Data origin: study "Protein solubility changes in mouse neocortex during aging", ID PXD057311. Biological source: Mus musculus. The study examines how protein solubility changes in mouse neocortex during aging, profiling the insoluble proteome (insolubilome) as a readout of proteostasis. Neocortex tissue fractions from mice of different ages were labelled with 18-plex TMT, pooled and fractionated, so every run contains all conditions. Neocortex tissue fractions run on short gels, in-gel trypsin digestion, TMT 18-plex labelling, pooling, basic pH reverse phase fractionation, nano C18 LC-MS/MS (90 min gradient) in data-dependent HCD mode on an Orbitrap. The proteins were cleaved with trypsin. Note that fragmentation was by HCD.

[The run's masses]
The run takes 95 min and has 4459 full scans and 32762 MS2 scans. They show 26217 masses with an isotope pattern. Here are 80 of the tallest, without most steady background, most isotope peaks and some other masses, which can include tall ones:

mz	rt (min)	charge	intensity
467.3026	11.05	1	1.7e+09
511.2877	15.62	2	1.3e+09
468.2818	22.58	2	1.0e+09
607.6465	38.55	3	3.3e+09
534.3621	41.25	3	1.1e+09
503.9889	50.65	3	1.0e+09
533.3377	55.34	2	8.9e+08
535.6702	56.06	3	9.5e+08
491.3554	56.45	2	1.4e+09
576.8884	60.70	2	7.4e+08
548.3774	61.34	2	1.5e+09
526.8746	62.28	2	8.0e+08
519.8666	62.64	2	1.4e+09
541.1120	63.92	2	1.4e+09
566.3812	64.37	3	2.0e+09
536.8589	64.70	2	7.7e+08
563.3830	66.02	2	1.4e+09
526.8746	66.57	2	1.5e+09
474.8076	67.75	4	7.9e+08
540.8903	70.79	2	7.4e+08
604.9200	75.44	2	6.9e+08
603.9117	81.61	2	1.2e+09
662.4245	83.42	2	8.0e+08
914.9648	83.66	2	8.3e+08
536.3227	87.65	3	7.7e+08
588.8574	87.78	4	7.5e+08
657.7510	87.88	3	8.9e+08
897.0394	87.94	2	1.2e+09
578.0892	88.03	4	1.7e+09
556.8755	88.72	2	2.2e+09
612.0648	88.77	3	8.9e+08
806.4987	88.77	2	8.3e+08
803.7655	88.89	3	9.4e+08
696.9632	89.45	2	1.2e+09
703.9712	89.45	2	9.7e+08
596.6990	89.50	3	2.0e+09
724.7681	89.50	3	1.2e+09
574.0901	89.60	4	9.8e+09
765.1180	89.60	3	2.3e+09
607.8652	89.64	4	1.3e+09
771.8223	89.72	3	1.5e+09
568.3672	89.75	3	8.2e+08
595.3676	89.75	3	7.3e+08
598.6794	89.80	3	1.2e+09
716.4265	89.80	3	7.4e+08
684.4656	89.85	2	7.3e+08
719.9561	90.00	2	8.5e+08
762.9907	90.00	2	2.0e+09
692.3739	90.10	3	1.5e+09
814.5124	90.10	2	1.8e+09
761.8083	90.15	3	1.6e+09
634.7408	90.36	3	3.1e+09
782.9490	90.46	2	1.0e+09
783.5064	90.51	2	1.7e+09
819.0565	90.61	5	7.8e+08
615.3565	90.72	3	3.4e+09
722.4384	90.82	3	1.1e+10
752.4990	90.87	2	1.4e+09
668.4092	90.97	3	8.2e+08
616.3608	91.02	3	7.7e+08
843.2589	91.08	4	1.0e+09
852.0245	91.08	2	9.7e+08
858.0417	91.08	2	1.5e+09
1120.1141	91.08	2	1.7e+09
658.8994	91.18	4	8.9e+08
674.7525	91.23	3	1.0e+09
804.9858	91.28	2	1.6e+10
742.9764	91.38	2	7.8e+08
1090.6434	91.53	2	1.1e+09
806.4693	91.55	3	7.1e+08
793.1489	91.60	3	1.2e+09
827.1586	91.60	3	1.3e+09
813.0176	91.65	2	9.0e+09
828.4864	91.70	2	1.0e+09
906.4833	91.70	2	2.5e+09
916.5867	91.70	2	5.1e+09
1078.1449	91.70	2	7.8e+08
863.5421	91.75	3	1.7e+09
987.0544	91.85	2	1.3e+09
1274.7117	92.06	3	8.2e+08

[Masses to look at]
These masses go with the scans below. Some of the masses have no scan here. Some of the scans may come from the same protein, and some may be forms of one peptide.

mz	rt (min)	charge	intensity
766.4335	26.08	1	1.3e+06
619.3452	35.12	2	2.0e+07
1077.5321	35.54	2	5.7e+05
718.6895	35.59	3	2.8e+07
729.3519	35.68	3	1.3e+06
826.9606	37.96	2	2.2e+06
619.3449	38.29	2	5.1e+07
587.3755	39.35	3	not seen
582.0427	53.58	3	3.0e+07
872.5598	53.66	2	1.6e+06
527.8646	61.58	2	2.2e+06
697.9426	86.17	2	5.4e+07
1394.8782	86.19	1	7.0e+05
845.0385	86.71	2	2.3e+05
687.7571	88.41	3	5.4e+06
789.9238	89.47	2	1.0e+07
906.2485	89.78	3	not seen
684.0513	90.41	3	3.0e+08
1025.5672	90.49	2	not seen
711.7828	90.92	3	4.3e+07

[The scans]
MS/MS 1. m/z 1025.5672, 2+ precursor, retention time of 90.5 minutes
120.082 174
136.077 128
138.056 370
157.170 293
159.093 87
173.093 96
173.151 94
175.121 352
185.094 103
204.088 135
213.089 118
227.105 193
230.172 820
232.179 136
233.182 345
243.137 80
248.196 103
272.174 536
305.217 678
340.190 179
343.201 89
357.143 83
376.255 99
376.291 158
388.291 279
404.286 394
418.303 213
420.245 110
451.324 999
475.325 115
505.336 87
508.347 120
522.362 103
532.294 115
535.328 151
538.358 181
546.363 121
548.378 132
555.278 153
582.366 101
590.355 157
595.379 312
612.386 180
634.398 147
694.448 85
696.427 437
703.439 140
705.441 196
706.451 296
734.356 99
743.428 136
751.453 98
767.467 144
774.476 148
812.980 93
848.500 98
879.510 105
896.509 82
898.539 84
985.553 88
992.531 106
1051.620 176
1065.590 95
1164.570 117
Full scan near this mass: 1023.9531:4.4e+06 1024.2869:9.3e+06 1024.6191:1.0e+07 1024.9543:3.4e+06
Fragment ions: y1 451.324 | y2 508.347 | y4 751.453 | y5 879.510 | y6 1065.590 | b1 404.286 | b2 475.325 | b3 612.386 | b4 743.428 | b6 985.553 | a1 376.291 | immonium W 159.093 | tag ion 305.217
Proposed peptide: [+304.2071]-VAHMIEWQGWGK[+304.2071] 90%
Source protein: Protein FAM131B (Fam131b, Q3TY60)

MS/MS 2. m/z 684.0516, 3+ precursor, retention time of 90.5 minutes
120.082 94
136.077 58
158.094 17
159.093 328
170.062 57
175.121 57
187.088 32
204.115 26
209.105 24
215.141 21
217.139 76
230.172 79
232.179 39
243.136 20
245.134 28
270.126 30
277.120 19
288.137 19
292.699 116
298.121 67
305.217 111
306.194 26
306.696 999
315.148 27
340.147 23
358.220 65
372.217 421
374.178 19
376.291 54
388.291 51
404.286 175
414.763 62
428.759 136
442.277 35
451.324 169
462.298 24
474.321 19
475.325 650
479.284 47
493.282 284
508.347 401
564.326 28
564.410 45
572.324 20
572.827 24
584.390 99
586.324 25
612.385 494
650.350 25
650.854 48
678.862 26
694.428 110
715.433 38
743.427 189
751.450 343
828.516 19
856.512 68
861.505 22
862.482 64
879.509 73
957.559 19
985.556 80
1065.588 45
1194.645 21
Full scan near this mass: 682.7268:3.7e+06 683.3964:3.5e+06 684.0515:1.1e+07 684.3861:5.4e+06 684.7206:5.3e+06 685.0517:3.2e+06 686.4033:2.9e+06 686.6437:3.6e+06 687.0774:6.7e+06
The same neutral mass as scan 1, in a different charge state and at about the same time. The peaks in common include scan 1's b3, b4, b6, y1, y2, y4, y5 and y6.
Fragment ions: y1 451.324 | y2 508.347 | y3 694.428 | y4 751.450 | y5 879.509 | y6 1065.588 | y7 1194.645 | b1 404.286 | b2 475.325 | b3 612.385 | b3 2+ 306.696 | b4 743.427 | b4 2+ 372.217 | b5 856.512 | b5 2+ 428.759 | b6 985.556 | b6 2+ 493.282 | b7 2+ 586.324 | b8 2+ 650.350 | b9 2+ 678.862 | y5-NH3 862.482 | a1 376.291 | a3 584.390 | a4 715.433 | a5 828.516 | a6 957.559 | int(AH) 209.105 | int(IE-CO) 215.141 | int(MI-CO) 217.139 | int(IE) 243.136 | int(MI) 245.134 | int(WQ) 315.148 | int(AHM) 340.147 | int(MIE) 374.178 | immonium W 159.093 | tag ion 305.217
Proposed peptide: [+304.2071]-VAHMIEWQGWGK[+304.2071] 99%
Source protein: Protein FAM131B (Fam131b, Q3TY60)

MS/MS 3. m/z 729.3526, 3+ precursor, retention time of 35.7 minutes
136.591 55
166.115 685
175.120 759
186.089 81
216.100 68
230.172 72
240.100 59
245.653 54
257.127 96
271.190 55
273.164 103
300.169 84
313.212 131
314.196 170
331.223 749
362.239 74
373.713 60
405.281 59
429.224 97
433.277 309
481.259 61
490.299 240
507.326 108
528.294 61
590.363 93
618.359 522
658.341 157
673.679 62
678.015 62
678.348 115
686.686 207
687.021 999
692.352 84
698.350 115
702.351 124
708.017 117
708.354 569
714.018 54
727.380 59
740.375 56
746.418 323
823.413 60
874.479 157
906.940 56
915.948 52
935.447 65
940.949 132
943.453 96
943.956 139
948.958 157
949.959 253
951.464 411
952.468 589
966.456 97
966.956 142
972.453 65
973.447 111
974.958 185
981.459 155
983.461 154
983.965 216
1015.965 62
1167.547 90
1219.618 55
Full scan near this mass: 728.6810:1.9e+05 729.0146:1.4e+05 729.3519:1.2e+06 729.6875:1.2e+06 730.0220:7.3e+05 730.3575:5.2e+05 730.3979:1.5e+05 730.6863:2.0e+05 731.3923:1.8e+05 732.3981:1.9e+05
Fragment ions: y1 175.120 | y2 331.223 | y2 2+ 166.115 | y4 2+ 273.164 | b1 362.239 | b2 433.277 | b3 490.299 | b4 618.359 | b5 746.418 | b6 874.479 | y2-H2O 313.212 | y2-NH3 314.196 | y3-NH3 429.224 | y4-NH3 528.294 | a2 405.281 | a4 590.363 | prec-CH4SO 3+ 708.017 | int(AGQ) 257.127
Proposed peptide: [+304.2071]-GAGQQQSQEM[+15.9949]M[+15.9949]EVDRR 99%
Source protein: Protein phosphatase 1 regulatory subunit 7 (Ppp1r7, Q3UM45)

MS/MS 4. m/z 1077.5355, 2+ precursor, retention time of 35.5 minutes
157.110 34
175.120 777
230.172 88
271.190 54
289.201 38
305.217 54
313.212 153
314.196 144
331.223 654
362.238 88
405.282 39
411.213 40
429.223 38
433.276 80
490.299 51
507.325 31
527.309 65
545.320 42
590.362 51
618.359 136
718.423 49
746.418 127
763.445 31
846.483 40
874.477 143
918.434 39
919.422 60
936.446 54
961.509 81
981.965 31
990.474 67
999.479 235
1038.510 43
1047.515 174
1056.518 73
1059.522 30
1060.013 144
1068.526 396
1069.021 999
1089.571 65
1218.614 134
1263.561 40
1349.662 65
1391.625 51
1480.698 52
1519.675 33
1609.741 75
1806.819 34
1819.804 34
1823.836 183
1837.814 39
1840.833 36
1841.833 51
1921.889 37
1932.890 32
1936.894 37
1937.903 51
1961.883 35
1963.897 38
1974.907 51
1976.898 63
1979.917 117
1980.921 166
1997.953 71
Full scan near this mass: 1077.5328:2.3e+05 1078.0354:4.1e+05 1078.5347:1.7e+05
Relative to scan 3, the neutral mass is about 31.98 Da lighter. The peaks in common include scan 3's b1, b2, b3, b4, b5, b6, y1 and y2.
Fragment ions: y1 175.120 | y2 331.223 | y4 545.320 | y7 936.446 | b1 362.238 | b2 433.276 | b3 490.299 | b4 618.359 | b5 746.418 | b6 874.477 | b7 961.509 | b8 1089.571 | b9 1218.614 | b10 1349.662 | b11 1480.698 | b12 1609.741 | b14 1823.836 | b15 2+ 990.474 | y1-H2O 157.110 | y2-H2O 313.212 | y2-NH3 314.196 | y3-NH3 429.223 | y4-H2O 527.309 | y7-H2O 918.434 | y7-NH3 919.422 | y10-NH3 1263.561 | y11-NH3 1391.625 | y12-NH3 1519.675 | b14-NH3 1806.819 | b15-NH3 2+ 981.965 | a2 405.282 | a4 590.362 | a5 718.423 | a6 846.483 | prec-H2O 2+ 1068.526 | prec-NH3 2+ 1069.021 | tag ion 305.217
Proposed peptide: [+304.2071]-GAGQQQSQEMMEVDRR 99%
Source protein: Protein phosphatase 1 regulatory subunit 7 (Ppp1r7, Q3UM45)

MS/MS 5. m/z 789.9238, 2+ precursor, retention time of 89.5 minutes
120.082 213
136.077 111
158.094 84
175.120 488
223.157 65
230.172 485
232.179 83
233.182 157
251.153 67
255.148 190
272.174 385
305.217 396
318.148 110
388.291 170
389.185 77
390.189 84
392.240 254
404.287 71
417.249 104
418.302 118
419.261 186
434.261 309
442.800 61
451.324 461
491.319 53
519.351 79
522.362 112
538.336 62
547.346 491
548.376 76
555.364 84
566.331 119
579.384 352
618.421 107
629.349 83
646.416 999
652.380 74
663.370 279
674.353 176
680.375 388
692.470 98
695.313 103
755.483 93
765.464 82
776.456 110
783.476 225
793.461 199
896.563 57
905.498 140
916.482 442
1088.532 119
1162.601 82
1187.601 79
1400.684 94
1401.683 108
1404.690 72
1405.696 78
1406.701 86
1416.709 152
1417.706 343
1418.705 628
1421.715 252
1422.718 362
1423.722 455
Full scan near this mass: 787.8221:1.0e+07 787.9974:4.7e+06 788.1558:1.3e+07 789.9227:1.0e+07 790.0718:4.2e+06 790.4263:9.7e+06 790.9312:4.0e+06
Fragment ions: y1 175.120 | y3 417.249 | y5 674.353 | y7 916.482 | y9 1088.532 | y10 1187.601 | b2 491.319 | b4 663.370 | b5 776.456 | b6 905.498 | b8 1162.601 | y1-NH3 158.094 | tag ion 305.217
Proposed peptide: [+304.2071]-SVGDIEQELER 99%
Source protein: Breakpoint cluster region protein (Bcr, Q6PAJ1)

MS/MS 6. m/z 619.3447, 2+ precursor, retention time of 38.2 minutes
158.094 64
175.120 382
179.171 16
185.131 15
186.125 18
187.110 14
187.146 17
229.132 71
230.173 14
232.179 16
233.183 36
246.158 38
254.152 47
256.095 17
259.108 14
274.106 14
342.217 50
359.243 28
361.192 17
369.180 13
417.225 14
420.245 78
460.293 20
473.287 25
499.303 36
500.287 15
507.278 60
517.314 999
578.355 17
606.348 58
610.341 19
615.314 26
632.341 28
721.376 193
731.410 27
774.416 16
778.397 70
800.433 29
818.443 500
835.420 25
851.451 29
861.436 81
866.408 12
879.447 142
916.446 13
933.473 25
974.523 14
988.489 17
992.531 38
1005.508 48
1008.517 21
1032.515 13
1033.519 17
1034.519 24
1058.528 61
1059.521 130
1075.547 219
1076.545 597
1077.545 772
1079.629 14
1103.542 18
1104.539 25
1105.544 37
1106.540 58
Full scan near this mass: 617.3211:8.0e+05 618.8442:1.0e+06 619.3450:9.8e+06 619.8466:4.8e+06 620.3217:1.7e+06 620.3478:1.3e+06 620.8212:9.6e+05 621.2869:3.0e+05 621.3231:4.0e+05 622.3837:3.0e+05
Fragment ions: y1 175.120 | y2 246.158 | y7 731.410 | y8 818.443 | b1 420.245 | b2 507.278 | b7 992.531 | y1-NH3 158.094 | y2-NH3 229.132 | y8-H2O 800.433 | b7-H2O 974.523 | prec-H2O 2+ 610.341
Proposed peptide: [+304.2071]-DSTSLSPAR 30%; something unlisted 70%
Source protein: Myc proto-oncogene protein (Myc, P01108), if the peptide is right

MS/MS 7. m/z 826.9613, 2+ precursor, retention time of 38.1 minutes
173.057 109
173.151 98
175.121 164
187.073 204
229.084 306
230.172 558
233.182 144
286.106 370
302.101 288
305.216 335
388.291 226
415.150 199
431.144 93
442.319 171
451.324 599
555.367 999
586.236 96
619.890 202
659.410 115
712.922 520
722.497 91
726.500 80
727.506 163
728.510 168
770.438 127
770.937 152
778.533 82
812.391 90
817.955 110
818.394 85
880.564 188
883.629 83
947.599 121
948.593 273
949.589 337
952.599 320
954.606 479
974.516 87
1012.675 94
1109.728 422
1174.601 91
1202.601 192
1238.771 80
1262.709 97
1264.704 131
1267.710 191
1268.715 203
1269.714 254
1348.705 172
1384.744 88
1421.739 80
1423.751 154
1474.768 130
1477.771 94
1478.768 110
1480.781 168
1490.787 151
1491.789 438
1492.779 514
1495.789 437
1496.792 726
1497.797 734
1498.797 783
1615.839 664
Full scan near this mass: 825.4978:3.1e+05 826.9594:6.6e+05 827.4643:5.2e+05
Fragment ions: y1 451.324 | y2 883.629 | y3 1012.675 | y4 1109.728 | y4 2+ 555.367 | y5 1238.771 | y5 2+ 619.890 | y7 2+ 712.922 | y8 2+ 770.438 | b2 229.084 | b3 286.106 | b4 415.150 | b8 1202.601 | a8 1174.601 | prec-H2O 2+ 817.955 | int(DGE) 302.101 | int(DGEE) 431.144 | int(PEK[+304.2071]) 659.410 | tag ion 305.216 | y8 2+ isotope 770.937
Proposed peptide: [+42.0106]-ADGEEPEK[+304.2071]K[+304.2071] 99%
Source protein: NEDD8-activating enzyme E1 catalytic subunit (Uba3, Q8C878)

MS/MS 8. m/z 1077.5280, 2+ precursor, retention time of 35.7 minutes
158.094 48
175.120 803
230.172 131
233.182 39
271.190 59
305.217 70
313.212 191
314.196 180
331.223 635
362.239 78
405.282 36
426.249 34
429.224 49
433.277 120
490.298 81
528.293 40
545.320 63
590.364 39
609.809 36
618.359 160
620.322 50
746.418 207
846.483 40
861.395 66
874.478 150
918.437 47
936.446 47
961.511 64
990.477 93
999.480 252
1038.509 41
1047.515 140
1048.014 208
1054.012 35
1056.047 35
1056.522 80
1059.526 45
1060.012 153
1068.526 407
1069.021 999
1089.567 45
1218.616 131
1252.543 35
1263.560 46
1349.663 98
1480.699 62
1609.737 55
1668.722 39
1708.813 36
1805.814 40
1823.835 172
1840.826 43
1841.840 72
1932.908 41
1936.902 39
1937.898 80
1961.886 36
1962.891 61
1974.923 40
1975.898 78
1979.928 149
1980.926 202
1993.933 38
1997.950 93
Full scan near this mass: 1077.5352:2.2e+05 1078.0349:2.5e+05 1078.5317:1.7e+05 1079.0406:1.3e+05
Same precursor as scan 4 and at about the same time. The peaks in common include scan 4's b11, b12, b14, b15 2+, y1, y2, y4 and y7.
Fragment ions: y1 175.120 | y2 331.223 | y4 545.320 | y7 936.446 | y14 2+ 861.395 | b1 362.239 | b2 433.277 | b3 490.298 | b4 618.359 | b5 746.418 | b6 874.478 | b7 961.511 | b8 1089.567 | b9 1218.616 | b10 1349.663 | b11 1480.699 | b12 1609.737 | b13 1708.813 | b14 1823.835 | b15 1979.928 | b15 2+ 990.477 | y1-NH3 158.094 | y2-H2O 313.212 | y2-NH3 314.196 | y3-NH3 429.224 | y4-NH3 528.293 | y7-H2O 918.437 | y10-NH3 1263.560 | b14-H2O 1805.814 | a2 405.282 | a4 590.364 | a6 846.483 | prec-H2O 2+ 1068.526 | prec-NH3 2+ 1069.021 | tag ion 305.217 | b15 isotope 1980.926
Proposed peptide: [+304.2071]-GAGQQQSQEMMEVDRR 99%
Source protein: Protein phosphatase 1 regulatory subunit 7 (Ppp1r7, Q3UM45)

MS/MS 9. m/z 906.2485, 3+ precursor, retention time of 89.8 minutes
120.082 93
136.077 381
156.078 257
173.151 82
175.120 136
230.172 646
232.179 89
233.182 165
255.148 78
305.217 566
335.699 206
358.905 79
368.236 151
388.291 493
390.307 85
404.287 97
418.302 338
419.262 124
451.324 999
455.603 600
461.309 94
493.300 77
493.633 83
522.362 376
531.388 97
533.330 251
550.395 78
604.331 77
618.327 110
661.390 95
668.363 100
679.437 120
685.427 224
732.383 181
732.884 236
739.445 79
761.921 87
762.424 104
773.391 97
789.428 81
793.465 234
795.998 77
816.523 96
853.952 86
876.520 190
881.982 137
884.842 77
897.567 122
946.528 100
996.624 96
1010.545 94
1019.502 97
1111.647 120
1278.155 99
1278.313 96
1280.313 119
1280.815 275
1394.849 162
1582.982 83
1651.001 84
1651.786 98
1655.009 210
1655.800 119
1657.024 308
Fragment ions: y1 451.324 | b1 419.262 | b3 661.390 | b6 946.528 | tag ion 305.217
Proposed peptide: [+304.2071]-NIEGIDK[+304.2071]LTQLK[+304.2071]K[+304.2071] 90%
Source protein: Protein phosphatase 1 regulatory subunit 7 (Ppp1r7, Q3UM45)

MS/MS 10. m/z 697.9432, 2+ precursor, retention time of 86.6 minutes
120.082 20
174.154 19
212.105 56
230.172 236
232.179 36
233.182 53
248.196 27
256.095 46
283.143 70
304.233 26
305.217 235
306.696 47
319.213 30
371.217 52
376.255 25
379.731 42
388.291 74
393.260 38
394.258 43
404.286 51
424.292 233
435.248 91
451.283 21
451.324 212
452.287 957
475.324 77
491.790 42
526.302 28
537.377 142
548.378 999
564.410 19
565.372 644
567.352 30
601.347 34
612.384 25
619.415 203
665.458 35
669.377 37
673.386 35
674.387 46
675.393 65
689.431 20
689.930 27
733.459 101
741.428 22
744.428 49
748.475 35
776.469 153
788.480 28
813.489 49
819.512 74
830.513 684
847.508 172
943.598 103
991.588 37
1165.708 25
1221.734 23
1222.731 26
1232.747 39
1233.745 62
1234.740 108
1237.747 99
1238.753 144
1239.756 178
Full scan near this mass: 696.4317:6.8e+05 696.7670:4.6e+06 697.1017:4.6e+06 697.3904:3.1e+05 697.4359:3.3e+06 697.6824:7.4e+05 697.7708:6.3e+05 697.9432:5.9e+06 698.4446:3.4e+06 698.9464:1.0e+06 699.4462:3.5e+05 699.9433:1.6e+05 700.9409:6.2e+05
Fragment ions: y1 451.324 | y2 548.378 | y3 619.415 | y4 733.459 | y5 830.513 | y6 943.598 | b1 452.287 | b2 565.372 | b4 776.469 | b5 847.508 | y5-NH3 813.489 | a1 424.292 | a2 537.377 | a4 748.475 | a5 819.512 | prec-NH3 2+ 689.431 | int(PN) 212.105 | int(PNA) 283.143 | immonium F 120.082 | tag ion 305.217 | prec-NH3 2+ isotope 689.930
Proposed peptide: [+304.2071]-FLPNAPK[+304.2071] 99%
Source protein: ATP-dependent RNA helicase DDX1 (Ddx1, Q91VR5)

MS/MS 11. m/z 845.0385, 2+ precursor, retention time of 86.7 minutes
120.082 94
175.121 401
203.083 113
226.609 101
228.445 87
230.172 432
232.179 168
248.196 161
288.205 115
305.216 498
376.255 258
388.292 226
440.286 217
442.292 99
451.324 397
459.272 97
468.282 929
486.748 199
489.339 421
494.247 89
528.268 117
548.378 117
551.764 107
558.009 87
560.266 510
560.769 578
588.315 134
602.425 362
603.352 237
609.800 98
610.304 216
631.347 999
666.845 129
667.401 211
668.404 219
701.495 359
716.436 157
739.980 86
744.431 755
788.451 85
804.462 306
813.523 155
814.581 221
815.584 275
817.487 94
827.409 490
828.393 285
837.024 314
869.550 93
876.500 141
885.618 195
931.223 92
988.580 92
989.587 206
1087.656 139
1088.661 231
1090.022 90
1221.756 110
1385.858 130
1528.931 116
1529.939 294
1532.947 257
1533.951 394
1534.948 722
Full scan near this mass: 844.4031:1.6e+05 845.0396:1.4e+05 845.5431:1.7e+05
Fragment ions: y1 451.324 | y3 667.401 | y4 804.462 | y6 988.580 | y7 1087.656 | b1 376.255 | b2 489.339 | b3 602.425 | b4 701.495 | b5 814.581 | b6 885.618 | tag ion 305.216
Proposed peptide: [+304.2071]-ALIVLAHSEK[+304.2071] 99%
Source protein: NAD(P)H dehydrogenase [quinone] 1 (Nqo1, Q64669)

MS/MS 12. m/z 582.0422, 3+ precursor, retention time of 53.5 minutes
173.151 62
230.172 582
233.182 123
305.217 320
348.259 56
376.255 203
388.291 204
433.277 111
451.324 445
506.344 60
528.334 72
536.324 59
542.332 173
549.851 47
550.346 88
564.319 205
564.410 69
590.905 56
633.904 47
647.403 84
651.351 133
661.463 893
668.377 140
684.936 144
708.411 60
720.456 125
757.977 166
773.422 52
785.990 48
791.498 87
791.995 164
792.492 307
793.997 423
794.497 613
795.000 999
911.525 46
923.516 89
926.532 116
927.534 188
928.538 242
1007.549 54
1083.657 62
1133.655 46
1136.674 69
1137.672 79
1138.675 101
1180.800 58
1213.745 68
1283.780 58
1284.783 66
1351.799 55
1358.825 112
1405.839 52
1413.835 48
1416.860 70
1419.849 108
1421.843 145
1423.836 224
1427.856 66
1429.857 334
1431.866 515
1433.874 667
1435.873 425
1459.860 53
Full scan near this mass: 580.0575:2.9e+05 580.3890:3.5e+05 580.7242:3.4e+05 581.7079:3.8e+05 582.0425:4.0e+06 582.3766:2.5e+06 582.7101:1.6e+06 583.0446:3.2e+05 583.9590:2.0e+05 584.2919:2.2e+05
Fragment ions: y1 451.324 | y2 564.410 | y3 661.463 | y5 1180.800 | y5 2+ 590.905 | y7 2+ 684.936 | b1 376.255 | b2 433.277 | b3 564.319 | b4 651.351 | b5 1083.657 | b5 2+ 542.332 | b7 2+ 647.403 | a1 348.259 | a3 536.324 | int(GMSK[+304.2071]) 708.411 | tag ion 305.217
Proposed peptide: [+304.2071]-AGMSK[+304.2071]PIK[+304.2071] 99%
Source protein: Actin-related protein 10 (Actr10, Q9QZB7)

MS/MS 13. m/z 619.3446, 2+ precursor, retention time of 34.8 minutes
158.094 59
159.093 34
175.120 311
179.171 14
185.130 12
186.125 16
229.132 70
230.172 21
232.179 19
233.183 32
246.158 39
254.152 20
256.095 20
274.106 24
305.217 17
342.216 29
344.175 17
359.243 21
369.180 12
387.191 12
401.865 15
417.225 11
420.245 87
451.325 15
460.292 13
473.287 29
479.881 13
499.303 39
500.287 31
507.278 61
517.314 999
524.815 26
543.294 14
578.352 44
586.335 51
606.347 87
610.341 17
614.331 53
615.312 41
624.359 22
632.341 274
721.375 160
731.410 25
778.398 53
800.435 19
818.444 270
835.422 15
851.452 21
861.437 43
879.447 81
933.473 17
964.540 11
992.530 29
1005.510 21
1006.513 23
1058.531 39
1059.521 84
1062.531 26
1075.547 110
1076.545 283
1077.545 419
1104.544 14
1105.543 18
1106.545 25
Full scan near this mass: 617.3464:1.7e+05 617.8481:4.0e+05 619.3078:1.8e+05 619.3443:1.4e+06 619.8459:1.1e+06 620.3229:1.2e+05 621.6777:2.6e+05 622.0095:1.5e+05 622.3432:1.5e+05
Fragment ions: y1 175.120 | y2 246.158 | y7 731.410 | y8 818.444 | b1 420.245 | b2 507.278 | b7 992.530 | y1-NH3 158.094 | y2-NH3 229.132 | y8-H2O 800.435 | a7 964.540 | prec-H2O 2+ 610.341 | tag ion 305.217
Proposed peptide: [+304.2071]-DSTSLSPAR 40%; something unlisted 60%
Source protein: Myc proto-oncogene protein (Myc, P01108), if the peptide is right

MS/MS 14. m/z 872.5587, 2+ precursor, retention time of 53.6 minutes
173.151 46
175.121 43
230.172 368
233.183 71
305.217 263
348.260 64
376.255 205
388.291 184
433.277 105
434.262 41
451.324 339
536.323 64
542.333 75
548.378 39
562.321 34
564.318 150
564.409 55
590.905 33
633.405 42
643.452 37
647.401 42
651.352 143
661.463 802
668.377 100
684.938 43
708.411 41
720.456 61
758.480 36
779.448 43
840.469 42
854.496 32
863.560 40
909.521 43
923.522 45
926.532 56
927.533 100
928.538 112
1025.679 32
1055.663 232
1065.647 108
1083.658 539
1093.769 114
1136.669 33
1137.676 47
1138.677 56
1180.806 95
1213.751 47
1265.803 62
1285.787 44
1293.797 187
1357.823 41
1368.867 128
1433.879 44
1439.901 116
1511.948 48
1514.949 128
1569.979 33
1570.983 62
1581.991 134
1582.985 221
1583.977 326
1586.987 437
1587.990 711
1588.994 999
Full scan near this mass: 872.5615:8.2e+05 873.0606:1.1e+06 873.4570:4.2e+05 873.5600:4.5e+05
Same neutral mass as scan 12, in a different charge state and at about the same time. Recurring here: that scan's b5 2+, b7 2+, y1, y2, y3, y5, y5 2+ and y7 2+.
Fragment ions: y1 451.324 | y2 564.409 | y3 661.463 | y4 1093.769 | y5 1180.806 | y5 2+ 590.905 | y7 1368.867 | y7 2+ 684.938 | b1 376.255 | b2 433.277 | b3 564.318 | b4 651.352 | b5 1083.658 | b5 2+ 542.333 | b7 1293.797 | b7 2+ 647.401 | y3-H2O 643.452 | b5-H2O 1065.647 | a1 348.260 | a3 536.323 | a5 1055.663 | a7 1265.803 | prec-H2O 2+ 863.560 | int(GMSK[+304.2071]) 708.411 | tag ion 305.217
Proposed peptide: [+304.2071]-AGMSK[+304.2071]PIK[+304.2071] 99%
Source protein: Actin-related protein 10 (Actr10, Q9QZB7)

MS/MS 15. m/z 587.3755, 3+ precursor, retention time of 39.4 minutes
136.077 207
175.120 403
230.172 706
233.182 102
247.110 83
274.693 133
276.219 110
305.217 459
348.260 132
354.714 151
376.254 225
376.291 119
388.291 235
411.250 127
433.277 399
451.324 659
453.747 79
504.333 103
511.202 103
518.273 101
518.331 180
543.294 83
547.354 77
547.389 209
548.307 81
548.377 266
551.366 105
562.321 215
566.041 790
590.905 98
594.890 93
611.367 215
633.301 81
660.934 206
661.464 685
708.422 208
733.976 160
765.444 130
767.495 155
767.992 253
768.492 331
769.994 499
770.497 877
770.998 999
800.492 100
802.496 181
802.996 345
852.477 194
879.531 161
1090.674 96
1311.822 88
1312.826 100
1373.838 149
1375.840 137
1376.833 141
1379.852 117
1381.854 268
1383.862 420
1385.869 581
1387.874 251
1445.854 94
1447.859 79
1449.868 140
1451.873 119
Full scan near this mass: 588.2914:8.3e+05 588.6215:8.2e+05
Relative to scan 12, this peptide measures about 16.00 Da heavier. The peaks in common include that scan's b1, b2, y1, y3 and y5 2+.
Fragment ions: y1 451.324 | y3 661.464 | y4 2+ 547.389 | y5 2+ 590.905 | b1 376.254 | b2 433.277 | a1 348.260 | prec-CH4SO 3+ 566.041 | tag ion 305.217
Proposed peptide: [+304.2071]-AGM[+15.9949]SK[+304.2071]PIK[+304.2071] 98%
Source protein: Actin-related protein 10 (Actr10, Q9QZB7)

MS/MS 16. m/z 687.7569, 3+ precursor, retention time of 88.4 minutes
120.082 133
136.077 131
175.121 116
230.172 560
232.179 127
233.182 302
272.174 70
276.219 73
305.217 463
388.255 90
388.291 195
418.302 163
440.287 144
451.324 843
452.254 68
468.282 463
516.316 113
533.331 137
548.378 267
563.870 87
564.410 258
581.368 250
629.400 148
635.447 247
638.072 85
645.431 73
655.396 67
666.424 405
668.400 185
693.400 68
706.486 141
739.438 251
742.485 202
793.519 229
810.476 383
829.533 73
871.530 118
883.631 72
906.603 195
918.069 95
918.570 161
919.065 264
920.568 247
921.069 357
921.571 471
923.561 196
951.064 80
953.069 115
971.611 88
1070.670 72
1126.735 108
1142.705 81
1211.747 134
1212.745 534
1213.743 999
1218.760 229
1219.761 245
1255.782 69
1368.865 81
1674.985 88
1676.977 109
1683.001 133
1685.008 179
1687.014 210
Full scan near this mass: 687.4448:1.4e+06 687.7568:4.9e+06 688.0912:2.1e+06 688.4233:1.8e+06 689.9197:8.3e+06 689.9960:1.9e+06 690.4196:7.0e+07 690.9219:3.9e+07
Fragment ions: y1 451.324 | y2 883.631 | y4 1126.735 | y4 2+ 563.870 | y5 1255.782 | y6 1368.865 | b1 452.254 | b3 693.400 | b2-CH4SO 516.316 | b3-CH4SO 629.400 | b4-CH4SO 742.485 | b5-CH4SO 871.530 | prec-CH4SO 3+ 666.424 | tag ion 305.217
Proposed peptide: [+304.2071]-M[+15.9949]QILEGWK[+304.2071]K[+304.2071] 90%
Source protein: NAD(P)H dehydrogenase [quinone] 1 (Nqo1, Q64669)
Further peaks fit a co-eluting peptide: [+304.2071]-YLSAALK[+304.2071] (2+), giving y2 564.410 | b2 581.368 | y3 635.447 | b3 668.400 | y4 706.486 | b4 739.438 | y5 793.519 | b5 810.476 | y6 906.603 | b6 923.561

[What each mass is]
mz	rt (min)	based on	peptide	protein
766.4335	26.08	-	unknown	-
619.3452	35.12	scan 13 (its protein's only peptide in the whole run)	[+304.2071]-DSTSLSPAR (only a guess)	Myc, if the peptide is right (rests on one peptide)
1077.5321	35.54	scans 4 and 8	[+304.2071]-GAGQQQSQEMMEVDRR	Ppp1r7
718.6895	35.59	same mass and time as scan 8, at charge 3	[+304.2071]-GAGQQQSQEMMEVDRR	Ppp1r7
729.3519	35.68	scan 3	[+304.2071]-GAGQQQSQEM[+15.9949]M[+15.9949]EVDRR	Ppp1r7
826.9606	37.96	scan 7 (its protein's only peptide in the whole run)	[+42.0106]-ADGEEPEK[+304.2071]K[+304.2071]	Uba3 (rests on one peptide)
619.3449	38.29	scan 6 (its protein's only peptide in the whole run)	[+304.2071]-DSTSLSPAR (only a guess)	Myc, if the peptide is right (rests on one peptide)
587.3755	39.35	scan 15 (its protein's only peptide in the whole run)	[+304.2071]-AGM[+15.9949]SK[+304.2071]PIK[+304.2071]	Actr10 (rests on one peptide)
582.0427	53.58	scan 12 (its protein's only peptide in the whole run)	[+304.2071]-AGMSK[+304.2071]PIK[+304.2071]	Actr10 (rests on one peptide)
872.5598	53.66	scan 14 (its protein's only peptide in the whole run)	[+304.2071]-AGMSK[+304.2071]PIK[+304.2071]	Actr10 (rests on one peptide)
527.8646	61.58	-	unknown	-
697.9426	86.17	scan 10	[+304.2071]-FLPNAPK[+304.2071]	Ddx1
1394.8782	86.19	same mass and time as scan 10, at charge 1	[+304.2071]-FLPNAPK[+304.2071]	Ddx1
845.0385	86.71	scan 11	[+304.2071]-ALIVLAHSEK[+304.2071]	Nqo1
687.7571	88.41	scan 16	[+304.2071]-M[+15.9949]QILEGWK[+304.2071]K[+304.2071]	Nqo1
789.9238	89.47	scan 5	[+304.2071]-SVGDIEQELER	Bcr
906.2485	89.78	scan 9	[+304.2071]-NIEGIDK[+304.2071]LTQLK[+304.2071]K[+304.2071]	Ppp1r7
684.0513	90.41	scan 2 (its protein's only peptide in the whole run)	[+304.2071]-VAHMIEWQGWGK[+304.2071]	Fam131b (rests on one peptide)
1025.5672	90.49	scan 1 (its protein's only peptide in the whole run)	[+304.2071]-VAHMIEWQGWGK[+304.2071]	Fam131b (rests on one peptide)
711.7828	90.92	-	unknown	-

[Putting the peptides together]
- Scans 3, 4, 8 and 9: 2 peptides of Protein phosphatase 1 regulatory subunit 7 (Ppp1r7, Q3UM45). These scans cover residues 6-21 and 157-169 of its 361 residues.
- Scans 11 and 16: 2 peptides of NAD(P)H dehydrogenase [quinone] 1 (Nqo1, Q64669). These scans cover residues 6-15 and 202-210 of its 274 residues.